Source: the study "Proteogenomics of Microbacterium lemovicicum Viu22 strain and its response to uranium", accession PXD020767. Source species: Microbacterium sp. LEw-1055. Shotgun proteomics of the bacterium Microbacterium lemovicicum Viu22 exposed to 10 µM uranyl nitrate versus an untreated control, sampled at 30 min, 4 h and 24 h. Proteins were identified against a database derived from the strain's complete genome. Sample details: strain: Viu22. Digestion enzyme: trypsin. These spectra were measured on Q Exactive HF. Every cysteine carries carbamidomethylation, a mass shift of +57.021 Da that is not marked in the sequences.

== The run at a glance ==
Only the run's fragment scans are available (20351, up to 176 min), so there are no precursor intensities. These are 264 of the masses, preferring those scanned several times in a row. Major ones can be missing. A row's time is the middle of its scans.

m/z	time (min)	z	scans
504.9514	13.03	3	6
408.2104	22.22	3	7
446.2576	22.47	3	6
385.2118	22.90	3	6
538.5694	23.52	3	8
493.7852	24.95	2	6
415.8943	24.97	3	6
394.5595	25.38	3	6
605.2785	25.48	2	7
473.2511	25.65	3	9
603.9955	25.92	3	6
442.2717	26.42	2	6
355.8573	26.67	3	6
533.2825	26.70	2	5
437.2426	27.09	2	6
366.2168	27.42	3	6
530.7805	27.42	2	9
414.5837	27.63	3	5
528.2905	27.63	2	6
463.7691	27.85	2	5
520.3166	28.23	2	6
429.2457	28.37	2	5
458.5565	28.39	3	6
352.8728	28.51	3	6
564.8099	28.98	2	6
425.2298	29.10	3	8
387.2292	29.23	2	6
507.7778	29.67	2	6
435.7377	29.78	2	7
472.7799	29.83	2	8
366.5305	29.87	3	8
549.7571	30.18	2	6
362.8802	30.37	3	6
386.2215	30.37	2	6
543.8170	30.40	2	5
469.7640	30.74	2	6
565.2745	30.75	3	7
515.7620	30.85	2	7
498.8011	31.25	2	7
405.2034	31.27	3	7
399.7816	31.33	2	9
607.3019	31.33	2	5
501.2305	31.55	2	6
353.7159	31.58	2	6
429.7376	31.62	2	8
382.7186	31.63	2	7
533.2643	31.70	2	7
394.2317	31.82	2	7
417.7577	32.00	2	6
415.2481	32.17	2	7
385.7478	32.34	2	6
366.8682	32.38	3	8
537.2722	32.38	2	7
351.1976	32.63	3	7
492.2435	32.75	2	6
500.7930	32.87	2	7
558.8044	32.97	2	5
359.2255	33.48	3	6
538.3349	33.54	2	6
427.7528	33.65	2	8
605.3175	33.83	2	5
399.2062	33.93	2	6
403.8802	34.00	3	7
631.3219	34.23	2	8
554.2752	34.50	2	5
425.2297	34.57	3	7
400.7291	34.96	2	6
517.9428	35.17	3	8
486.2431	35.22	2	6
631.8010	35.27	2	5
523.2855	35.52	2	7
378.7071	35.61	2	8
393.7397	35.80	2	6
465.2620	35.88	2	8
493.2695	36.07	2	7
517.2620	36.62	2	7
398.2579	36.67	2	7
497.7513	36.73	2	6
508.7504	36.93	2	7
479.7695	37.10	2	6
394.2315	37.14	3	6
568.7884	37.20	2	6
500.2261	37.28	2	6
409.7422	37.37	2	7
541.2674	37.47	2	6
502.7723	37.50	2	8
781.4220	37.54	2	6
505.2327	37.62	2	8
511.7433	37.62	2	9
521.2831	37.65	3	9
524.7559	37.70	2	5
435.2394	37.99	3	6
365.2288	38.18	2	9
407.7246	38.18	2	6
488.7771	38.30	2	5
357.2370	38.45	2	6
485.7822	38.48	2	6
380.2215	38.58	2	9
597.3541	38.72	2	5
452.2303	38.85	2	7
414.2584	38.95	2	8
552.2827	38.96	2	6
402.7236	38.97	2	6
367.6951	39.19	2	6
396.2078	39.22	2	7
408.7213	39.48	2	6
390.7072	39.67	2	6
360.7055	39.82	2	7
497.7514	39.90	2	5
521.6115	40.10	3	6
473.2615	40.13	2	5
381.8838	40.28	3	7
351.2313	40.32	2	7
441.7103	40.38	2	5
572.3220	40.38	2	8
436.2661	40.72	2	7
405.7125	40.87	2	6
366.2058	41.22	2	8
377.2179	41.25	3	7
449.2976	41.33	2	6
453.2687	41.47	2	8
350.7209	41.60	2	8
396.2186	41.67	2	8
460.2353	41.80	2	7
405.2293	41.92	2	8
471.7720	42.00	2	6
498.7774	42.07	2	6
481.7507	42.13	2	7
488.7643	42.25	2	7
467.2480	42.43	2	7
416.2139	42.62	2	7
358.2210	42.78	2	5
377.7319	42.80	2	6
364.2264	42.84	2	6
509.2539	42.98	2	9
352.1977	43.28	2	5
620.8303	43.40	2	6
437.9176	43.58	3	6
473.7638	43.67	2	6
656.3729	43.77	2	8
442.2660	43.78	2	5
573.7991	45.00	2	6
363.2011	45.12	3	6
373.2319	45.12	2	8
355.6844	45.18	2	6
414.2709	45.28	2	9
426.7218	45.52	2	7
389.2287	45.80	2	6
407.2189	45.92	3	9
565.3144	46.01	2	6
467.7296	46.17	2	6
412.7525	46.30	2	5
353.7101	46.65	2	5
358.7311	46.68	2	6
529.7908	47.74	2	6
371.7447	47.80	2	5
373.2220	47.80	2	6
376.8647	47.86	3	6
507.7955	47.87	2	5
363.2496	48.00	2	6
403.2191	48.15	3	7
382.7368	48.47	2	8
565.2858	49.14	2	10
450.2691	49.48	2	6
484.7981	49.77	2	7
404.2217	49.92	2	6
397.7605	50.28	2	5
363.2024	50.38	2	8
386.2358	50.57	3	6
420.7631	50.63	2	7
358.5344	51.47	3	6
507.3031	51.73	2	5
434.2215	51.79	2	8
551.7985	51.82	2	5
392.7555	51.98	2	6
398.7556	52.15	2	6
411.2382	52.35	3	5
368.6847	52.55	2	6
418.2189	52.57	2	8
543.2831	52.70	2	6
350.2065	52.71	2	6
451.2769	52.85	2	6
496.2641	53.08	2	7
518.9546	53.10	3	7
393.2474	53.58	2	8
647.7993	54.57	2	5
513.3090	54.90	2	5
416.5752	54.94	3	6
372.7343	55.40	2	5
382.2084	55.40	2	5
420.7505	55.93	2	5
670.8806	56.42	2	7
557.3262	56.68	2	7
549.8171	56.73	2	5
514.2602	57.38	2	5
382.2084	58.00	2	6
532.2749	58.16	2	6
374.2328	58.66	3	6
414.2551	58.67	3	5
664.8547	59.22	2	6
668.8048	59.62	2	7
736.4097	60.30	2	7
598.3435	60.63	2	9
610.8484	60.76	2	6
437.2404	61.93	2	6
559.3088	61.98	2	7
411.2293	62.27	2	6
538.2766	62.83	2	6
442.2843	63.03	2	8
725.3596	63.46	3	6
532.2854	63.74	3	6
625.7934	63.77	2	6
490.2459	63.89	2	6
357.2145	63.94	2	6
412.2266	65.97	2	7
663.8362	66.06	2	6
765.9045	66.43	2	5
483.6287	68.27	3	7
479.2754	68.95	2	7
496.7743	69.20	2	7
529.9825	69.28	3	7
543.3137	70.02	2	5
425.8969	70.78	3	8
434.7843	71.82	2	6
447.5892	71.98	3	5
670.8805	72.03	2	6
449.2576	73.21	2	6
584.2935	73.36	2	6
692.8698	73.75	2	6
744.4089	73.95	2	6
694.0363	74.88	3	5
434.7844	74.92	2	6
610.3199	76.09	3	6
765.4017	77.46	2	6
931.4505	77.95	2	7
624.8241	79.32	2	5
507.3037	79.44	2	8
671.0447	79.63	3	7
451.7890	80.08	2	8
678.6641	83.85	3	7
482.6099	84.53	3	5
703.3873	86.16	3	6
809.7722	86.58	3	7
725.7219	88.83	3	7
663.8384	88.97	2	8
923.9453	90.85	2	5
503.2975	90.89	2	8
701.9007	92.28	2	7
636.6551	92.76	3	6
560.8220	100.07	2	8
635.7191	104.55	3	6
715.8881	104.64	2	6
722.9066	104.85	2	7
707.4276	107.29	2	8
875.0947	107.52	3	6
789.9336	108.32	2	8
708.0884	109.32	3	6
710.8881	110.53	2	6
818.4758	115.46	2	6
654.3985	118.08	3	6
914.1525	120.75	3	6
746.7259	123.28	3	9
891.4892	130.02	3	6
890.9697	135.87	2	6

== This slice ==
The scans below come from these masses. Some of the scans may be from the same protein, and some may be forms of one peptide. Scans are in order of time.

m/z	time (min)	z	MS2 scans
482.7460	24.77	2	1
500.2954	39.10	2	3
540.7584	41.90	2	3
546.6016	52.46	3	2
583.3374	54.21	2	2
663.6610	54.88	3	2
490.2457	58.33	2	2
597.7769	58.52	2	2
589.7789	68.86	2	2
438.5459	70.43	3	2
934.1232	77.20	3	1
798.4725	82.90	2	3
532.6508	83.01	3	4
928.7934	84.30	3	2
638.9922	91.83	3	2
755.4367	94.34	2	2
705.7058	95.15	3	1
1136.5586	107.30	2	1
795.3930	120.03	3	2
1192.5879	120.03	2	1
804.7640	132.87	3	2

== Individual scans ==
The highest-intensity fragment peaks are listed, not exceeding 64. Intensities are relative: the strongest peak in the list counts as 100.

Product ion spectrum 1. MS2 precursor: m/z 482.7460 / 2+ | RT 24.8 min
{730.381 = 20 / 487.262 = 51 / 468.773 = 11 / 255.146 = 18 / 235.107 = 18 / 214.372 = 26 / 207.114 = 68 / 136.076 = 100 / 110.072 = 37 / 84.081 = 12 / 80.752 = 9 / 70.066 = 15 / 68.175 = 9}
Interpretation: AYGSVGGTPR, 60%
Peak assignments: 136.076 [immonium Y], 207.114 [a2], 487.262 [y5], 730.381 [y8], 255.146 [y2-NH3], 235.107 [b2], 70.066 [immonium P]

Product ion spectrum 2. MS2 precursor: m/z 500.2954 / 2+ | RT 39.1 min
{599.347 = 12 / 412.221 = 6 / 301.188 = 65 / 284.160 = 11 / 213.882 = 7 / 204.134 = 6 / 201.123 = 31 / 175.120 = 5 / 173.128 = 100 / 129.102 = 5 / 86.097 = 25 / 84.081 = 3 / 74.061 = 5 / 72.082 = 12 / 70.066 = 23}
Interpretation: SLTVVAQPGK, 90%
Peak assignments: 173.128 [a2], 301.188 [y3], 201.123 [b2], 86.097 [immonium L/I], 70.066 [immonium P], 72.082 [immonium V], 599.347 [y6], 284.160 [b3-H2O], 204.134 [y2], 412.221 [y4-NH3], 129.102 [y1-H2O], 74.061 [immonium T], 84.081 [immonium K-NH3]

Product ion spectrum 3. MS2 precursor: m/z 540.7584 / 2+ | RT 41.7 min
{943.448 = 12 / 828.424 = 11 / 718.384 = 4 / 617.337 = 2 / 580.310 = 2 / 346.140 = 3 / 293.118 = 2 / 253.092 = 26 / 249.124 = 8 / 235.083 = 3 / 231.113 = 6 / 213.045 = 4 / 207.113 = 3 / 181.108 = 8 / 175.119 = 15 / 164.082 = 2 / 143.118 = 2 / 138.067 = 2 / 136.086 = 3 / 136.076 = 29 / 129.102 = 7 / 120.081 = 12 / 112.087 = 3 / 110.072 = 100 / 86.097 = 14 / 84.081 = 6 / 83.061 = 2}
Interpretation: HDTFLYER, 99%
Peak assignments: 110.072 [immonium H], 136.076 [immonium Y], 253.092 [b2], 175.119 [y1], 86.097 [immonium L/I], 943.448 [y7], 120.081 [immonium F], 828.424 [y6], 249.124 [TF internal], 231.113 [TF-H2O internal], 235.083 [b2-H2O], 112.087 [immonium R-NH3], 580.310 [y4]

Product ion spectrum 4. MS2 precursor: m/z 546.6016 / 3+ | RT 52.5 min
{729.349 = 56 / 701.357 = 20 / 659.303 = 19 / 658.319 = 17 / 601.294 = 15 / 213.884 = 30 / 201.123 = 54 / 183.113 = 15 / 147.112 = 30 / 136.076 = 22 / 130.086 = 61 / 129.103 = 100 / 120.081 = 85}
Interpretation: TRDLDGAHIDYFSK, 90%
Peak assignments: 129.103 [y1-H2O], 120.081 [immonium F], 130.086 [y1-NH3], 729.349 [b7], 147.112 [y1], 136.076 [immonium Y], 701.357 [a7], 659.303 [y5], 658.319 [b6], 601.294 [b5]

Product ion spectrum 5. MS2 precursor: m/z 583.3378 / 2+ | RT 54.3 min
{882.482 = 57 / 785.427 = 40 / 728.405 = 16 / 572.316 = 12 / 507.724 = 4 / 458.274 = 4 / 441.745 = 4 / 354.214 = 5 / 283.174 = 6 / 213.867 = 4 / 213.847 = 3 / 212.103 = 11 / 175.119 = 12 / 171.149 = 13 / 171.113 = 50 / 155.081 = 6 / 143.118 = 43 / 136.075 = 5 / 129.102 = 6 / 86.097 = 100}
Interpretation: AVIPGGVNSPVR, 99%
Peak assignments: 86.097 [immonium L/I], 882.482 [y9], 171.113 [b2], 143.118 [a2], 785.427 [y8], 728.405 [y7], 175.119 [y1], 572.316 [y5], 212.103 [PGG internal], 155.081 [PG internal], 354.214 [y3-NH3], 441.745 [y9++], 458.274 [y4]

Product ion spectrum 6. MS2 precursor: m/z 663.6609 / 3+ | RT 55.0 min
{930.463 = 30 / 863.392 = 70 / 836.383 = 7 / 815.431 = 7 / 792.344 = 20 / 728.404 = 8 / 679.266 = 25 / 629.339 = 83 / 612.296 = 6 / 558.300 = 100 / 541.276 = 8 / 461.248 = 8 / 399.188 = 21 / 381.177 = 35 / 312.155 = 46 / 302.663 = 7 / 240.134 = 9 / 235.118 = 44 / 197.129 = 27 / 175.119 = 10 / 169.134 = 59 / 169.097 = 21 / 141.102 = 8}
Interpretation: PHEEADLAPVDSVAPAASGR, 99%
Peak assignments: 558.300 [y6], 629.339 [y7], 863.392 [b8], 169.134 [PV-CO internal], 312.155 [PVD internal], 235.118 [b2], 930.463 [y10], 197.129 [PV internal], 679.266 [b6], 169.097 [AP internal], 399.188 [PVDS internal], 792.344 [b7], 175.119 [y1], 240.134 [APA internal], 541.276 [y6-NH3], 728.404 [y8], 141.102 [AP-CO internal], 461.248 [y5], 815.431 [y9]

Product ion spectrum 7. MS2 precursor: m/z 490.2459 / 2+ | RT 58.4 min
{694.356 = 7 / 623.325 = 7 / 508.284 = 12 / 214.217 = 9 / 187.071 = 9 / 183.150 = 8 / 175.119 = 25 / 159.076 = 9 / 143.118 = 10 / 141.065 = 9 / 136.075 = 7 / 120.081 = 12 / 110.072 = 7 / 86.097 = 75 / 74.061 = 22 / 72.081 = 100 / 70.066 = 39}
Interpretation: ADVADFVSR, 99%
Peak assignments: 72.081 [immonium V], 175.119 [y1], 120.081 [immonium F], 508.284 [y4], 159.076 [a2], 187.071 [b2], 694.356 [y6], 623.325 [y5]

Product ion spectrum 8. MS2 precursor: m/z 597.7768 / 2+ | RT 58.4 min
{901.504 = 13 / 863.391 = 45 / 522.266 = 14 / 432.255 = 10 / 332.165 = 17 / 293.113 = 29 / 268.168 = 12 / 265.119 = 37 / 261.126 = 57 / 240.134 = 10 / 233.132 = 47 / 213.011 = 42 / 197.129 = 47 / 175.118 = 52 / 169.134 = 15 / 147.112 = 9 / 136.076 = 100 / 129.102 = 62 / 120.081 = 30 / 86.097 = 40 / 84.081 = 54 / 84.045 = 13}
Interpretation: M[Oxidation]LAPEDFAER, 90%
Peak assignments: 261.126 [b2], 175.118 [y1], 197.129 [b2-CH4SO], 233.132 [a2], 863.391 [y7], 86.097 [immonium L/I], 120.081 [immonium F], 332.165 [b3], 522.266 [y4], 84.045 [immonium E-H2O]

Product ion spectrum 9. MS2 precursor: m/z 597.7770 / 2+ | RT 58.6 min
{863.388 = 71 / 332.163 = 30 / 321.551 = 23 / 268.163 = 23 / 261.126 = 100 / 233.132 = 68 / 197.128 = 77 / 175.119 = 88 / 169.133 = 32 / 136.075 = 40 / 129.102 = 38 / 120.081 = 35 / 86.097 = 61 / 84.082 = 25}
The same precursor as scan 8 and at about the same time. Recurring here: that scan's b2, b3, y1 and y7.
Interpretation: M[Oxidation]LAPEDFAER, 90%
Peak assignments: 261.126 [b2], 175.119 [y1], 197.128 [b2-CH4SO], 863.388 [y7], 233.132 [a2], 86.097 [immonium L/I], 120.081 [immonium F], 332.163 [b3], 268.163 [b3-CH4SO]

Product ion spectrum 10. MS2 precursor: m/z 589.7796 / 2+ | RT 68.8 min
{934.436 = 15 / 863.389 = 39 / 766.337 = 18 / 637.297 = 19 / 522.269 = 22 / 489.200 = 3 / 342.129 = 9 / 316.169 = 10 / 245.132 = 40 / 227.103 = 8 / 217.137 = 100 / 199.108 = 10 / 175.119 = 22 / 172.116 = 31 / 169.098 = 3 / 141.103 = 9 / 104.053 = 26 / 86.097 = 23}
Against scan 8, this peptide measures about 15.99 Da lighter. The peaks in common include that scan's y1, y4 and y7. Moved by the same mass: that scan's b2 to 245.132, b3 to 316.169.
Interpretation: MLAPEDFAER, 99%
Peak assignments: 217.137 [a2], 245.132 [b2], 863.389 [y7], 104.053 [immonium M], 86.097 [immonium L/I], 522.269 [y4], 175.119 [y1], 637.297 [y5], 766.337 [y6], 934.436 [y8], 316.169 [b3], 199.108 [PE-CO internal], 342.129 [PED internal], 141.103 [AP-CO internal], 227.103 [PE internal], 169.098 [AP internal], 489.200 [PEDF internal]

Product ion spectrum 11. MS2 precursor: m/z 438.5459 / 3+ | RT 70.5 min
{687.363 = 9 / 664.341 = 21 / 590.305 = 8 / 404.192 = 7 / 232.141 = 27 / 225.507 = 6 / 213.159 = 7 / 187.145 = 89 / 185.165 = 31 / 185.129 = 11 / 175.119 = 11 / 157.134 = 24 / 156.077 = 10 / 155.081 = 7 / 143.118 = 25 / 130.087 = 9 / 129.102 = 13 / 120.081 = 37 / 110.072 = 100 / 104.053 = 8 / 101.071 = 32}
Interpretation: not identified

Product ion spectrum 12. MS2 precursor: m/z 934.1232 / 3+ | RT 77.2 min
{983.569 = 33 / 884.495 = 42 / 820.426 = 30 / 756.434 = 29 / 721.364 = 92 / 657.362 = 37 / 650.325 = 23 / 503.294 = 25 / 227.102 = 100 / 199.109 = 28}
Interpretation: AIIDQYATHPGDTGSPEVQVAM[Oxidation]LSQR, 60%
Peak assignments: 721.364 [y6], 884.495 [y8-CH4SO], 983.569 [y9-CH4SO], 820.426 [y7], 756.434 [y7-CH4SO], 503.294 [y4], 650.325 [y5]

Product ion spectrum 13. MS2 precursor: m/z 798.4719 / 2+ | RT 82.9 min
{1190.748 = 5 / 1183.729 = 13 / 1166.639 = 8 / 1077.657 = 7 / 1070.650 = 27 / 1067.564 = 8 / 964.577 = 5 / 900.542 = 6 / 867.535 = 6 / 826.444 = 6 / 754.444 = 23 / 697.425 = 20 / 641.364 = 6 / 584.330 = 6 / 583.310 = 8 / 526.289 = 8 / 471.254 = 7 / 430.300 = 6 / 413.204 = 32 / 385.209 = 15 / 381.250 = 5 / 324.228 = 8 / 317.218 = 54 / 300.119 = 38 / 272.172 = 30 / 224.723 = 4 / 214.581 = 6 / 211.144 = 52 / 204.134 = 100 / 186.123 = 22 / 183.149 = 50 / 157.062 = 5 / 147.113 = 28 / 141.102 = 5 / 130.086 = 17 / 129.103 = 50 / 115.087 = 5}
Interpretation: SDPLLGLKENVIIGK, 99%
Peak assignments: 204.134 [y2], 317.218 [y3], 211.144 [PL internal], 129.103 [y1-H2O], 183.149 [PL-CO internal], 300.119 [b3], 413.204 [b4], 147.113 [y1], 1070.650 [y10], 754.444 [y7-H2O], 186.123 [y2-H2O], 130.086 [y1-NH3], 385.209 [a4], 1183.729 [y11], 526.289 [b5], 1166.639 [b11], 583.310 [b6], 324.228 [PLL internal], 1067.564 [b10], 471.254 [KENV internal], 900.542 [y8], 430.300 [y4], 381.250 [PLLG internal]

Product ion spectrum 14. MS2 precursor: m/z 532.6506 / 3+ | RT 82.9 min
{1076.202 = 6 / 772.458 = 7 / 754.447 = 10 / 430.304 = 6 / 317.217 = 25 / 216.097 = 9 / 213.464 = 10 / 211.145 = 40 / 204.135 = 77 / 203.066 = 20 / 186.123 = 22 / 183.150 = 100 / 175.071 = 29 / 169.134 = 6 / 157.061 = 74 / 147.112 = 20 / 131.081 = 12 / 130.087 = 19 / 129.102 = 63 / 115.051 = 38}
The same neutral mass as scan 13, at another charge and at about the same time. Shared peaks include scan 13's y1, y2, y3 and y4.
Interpretation: SDPLLGLKENVIIGK, 90%
Peak assignments: 204.135 [y2], 129.102 [y1-H2O], 175.071 [a2], 317.217 [y3], 186.123 [y2-H2O], 147.112 [y1], 203.066 [b2], 130.087 [y1-NH3], 754.447 [y7-H2O], 772.458 [y7], 430.304 [y4]

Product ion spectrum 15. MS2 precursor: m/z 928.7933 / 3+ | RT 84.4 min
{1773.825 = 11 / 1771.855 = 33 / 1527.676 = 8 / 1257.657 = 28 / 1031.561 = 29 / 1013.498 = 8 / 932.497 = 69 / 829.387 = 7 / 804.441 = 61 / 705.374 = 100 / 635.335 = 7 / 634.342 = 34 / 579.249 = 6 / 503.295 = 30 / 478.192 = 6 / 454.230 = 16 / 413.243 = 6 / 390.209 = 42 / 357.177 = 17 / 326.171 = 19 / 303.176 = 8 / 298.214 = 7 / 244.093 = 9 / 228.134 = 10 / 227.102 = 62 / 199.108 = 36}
Interpretation: AIIDQYATHPGDTGSPEVQVAMLSQR, 90%
Peak assignments: 705.374 [y6], 932.497 [y8], 227.102 [PE internal], 804.441 [y7], 390.209 [y3], 199.108 [PE-CO internal], 634.342 [y5], 1771.855 [y17], 503.295 [y4], 1031.561 [y9], 1257.657 [y11], 326.171 [PEV internal], 357.177 [IDQ internal], 454.230 [PEVQ internal], 228.134 [VQ internal], 244.093 [DQ internal], 303.176 [y2], 1013.498 [b9], 829.387 [y16-NH3++], 298.214 [b3], 413.243 [b4], 478.192 [DQYA internal]

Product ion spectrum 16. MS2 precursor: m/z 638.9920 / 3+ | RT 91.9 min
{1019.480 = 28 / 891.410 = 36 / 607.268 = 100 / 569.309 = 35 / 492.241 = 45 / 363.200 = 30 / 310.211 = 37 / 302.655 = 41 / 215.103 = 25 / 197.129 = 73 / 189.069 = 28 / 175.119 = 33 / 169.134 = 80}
Interpretation: MGAPVLLVDGAGNLDESTR, 90%
Peak assignments: 607.268 [y5], 169.134 [PV-CO internal], 197.129 [PV internal], 492.241 [y4], 310.211 [PVL internal], 891.410 [y8], 569.309 [b6], 175.119 [y1], 363.200 [y3], 189.069 [b2], 1019.480 [y10], 215.103 [VD internal]

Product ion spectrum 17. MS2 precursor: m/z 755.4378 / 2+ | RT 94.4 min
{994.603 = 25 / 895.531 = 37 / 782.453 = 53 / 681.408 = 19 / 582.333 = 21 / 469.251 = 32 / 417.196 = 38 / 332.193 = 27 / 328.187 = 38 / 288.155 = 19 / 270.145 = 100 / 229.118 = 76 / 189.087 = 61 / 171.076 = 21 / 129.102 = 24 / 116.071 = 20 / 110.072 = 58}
Interpretation: STVEVVLTVLHAGGK, 99%
Peak assignments: 270.145 [b3-H2O], 229.118 [VE internal], 189.087 [b2], 110.072 [immonium H], 782.453 [y8], 417.196 [b4], 328.187 [VEV internal], 895.531 [y9], 469.251 [y5], 332.193 [y4], 994.603 [y10], 129.102 [y1-H2O], 171.076 [b2-H2O], 582.333 [y6], 681.408 [y7], 288.155 [b3]

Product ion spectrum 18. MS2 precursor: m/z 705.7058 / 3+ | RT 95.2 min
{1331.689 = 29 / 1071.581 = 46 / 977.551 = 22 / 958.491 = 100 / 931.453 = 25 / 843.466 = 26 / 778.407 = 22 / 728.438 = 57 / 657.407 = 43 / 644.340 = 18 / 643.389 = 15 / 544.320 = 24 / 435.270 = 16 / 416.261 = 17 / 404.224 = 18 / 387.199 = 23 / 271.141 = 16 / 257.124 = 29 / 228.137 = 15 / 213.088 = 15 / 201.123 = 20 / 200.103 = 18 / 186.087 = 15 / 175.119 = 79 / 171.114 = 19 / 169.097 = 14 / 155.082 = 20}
Interpretation: RTEKEATDLLDDALQQLR, 99%
Peak assignments: 958.491 [y8], 175.119 [y1], 728.438 [y6], 1071.581 [y9], 657.407 [y5], 257.124 [QQ internal], 843.466 [y7], 931.453 [b8], 544.320 [y4], 387.199 [b3], 644.340 [b5], 416.261 [y3]

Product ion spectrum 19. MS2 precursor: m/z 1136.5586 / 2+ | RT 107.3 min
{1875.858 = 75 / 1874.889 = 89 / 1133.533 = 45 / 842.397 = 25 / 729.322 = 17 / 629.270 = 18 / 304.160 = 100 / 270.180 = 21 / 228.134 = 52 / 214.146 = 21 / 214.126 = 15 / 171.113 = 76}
Interpretation: VAVQPGGCSGLIYQLYFDER, 90%
Peak assignments: 304.160 [y2], 1874.889 [y16], 171.113 [b2], 228.134 [VQ internal], 1133.533 [y8], 842.397 [y6], 270.180 [b3], 729.322 [y5]

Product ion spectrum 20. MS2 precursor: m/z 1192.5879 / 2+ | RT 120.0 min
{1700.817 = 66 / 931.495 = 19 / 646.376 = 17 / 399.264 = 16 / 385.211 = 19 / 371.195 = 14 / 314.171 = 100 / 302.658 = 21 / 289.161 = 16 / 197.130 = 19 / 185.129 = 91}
Interpretation: LAEIAADPVEVDDDVADMIINR, 90%
Peak assignments: 314.171 [b3], 185.129 [b2], 1700.817 [y15], 197.130 [PV internal], 931.495 [y8], 385.211 [AEIA internal], 646.376 [y5], 289.161 [y2], 371.195 [IAAD internal]

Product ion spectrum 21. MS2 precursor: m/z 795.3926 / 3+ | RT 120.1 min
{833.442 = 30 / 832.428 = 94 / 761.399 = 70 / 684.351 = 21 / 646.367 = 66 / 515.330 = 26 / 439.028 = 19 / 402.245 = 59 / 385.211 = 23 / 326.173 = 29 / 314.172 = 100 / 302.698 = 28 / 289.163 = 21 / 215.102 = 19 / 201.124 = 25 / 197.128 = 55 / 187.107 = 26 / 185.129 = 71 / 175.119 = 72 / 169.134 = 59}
Same neutral mass as scan 20, at another charge and at about the same time. Recurring here: scan 20's b2, b3, y2 and y5.
Interpretation: LAEIAADPVEVDDDVADMIINR, 90%
Peak assignments: 314.172 [b3], 832.428 [y7], 175.119 [y1], 185.129 [b2], 761.399 [y6], 646.367 [y5], 169.134 [PV-CO internal], 402.245 [y3], 197.128 [PV internal], 326.173 [PVE internal], 515.330 [y4], 187.107 [VD-CO internal], 385.211 [AEIA internal], 684.351 [b7], 289.163 [y2], 215.102 [VD internal]

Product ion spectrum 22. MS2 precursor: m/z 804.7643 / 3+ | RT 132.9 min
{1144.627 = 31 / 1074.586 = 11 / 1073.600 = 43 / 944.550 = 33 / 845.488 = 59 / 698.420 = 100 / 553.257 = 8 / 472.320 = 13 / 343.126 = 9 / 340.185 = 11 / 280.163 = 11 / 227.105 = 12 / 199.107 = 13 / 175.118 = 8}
Interpretation: ESGSPLSVGLVGNAAEVFPELLAR, 90%
Peak assignments: 698.420 [y6], 845.488 [y7], 1073.600 [y9], 944.550 [y8], 1144.627 [y10], 472.320 [y4], 340.185 [PEL internal], 343.126 [b4-H2O], 553.257 [b6-H2O], 175.118 [y1]

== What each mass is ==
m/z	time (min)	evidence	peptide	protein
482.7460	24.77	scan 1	AYGSVGGTPR (uncertain)	hemL, if the peptide is right
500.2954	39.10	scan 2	SLTVVAQPGK	-
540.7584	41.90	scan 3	HDTFLYER	gyrB
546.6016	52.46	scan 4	TRDLDGAHIDYFSK	-
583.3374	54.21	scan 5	AVIPGGVNSPVR	hemL
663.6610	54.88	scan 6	PHEEADLAPVDSVAPAASGR	-
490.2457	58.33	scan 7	ADVADFVSR	-
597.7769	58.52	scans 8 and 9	M[Oxidation]LAPEDFAER	-
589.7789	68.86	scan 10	MLAPEDFAER	-
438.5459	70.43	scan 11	unknown	-
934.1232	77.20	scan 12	AIIDQYATHPGDTGSPEVQVAM[Oxidation]LSQR (uncertain)	-
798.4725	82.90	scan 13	SDPLLGLKENVIIGK	-
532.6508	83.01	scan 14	SDPLLGLKENVIIGK	-
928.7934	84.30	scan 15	AIIDQYATHPGDTGSPEVQVAMLSQR	-
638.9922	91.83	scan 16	MGAPVLLVDGAGNLDESTR	-
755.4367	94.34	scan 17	STVEVVLTVLHAGGK	gyrB
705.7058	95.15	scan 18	RTEKEATDLLDDALQQLR	-
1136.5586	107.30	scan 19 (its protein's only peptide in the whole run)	VAVQPGGCSGLIYQLYFDER	Core domain-containing protein (A0A4Y3QJJ0) (rests on one peptide)
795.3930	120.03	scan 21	LAEIAADPVEVDDDVADMIINR	-
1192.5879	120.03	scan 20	LAEIAADPVEVDDDVADMIINR	-
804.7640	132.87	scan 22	ESGSPLSVGLVGNAAEVFPELLAR	-

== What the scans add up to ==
- Scans 3 and 17: 2 peptides of DNA gyrase subunit B (gyrB, A0A4Y3QPB6, Microbacterium testaceum). These scans cover residues 109-123 and 248-255 of its 679 residues.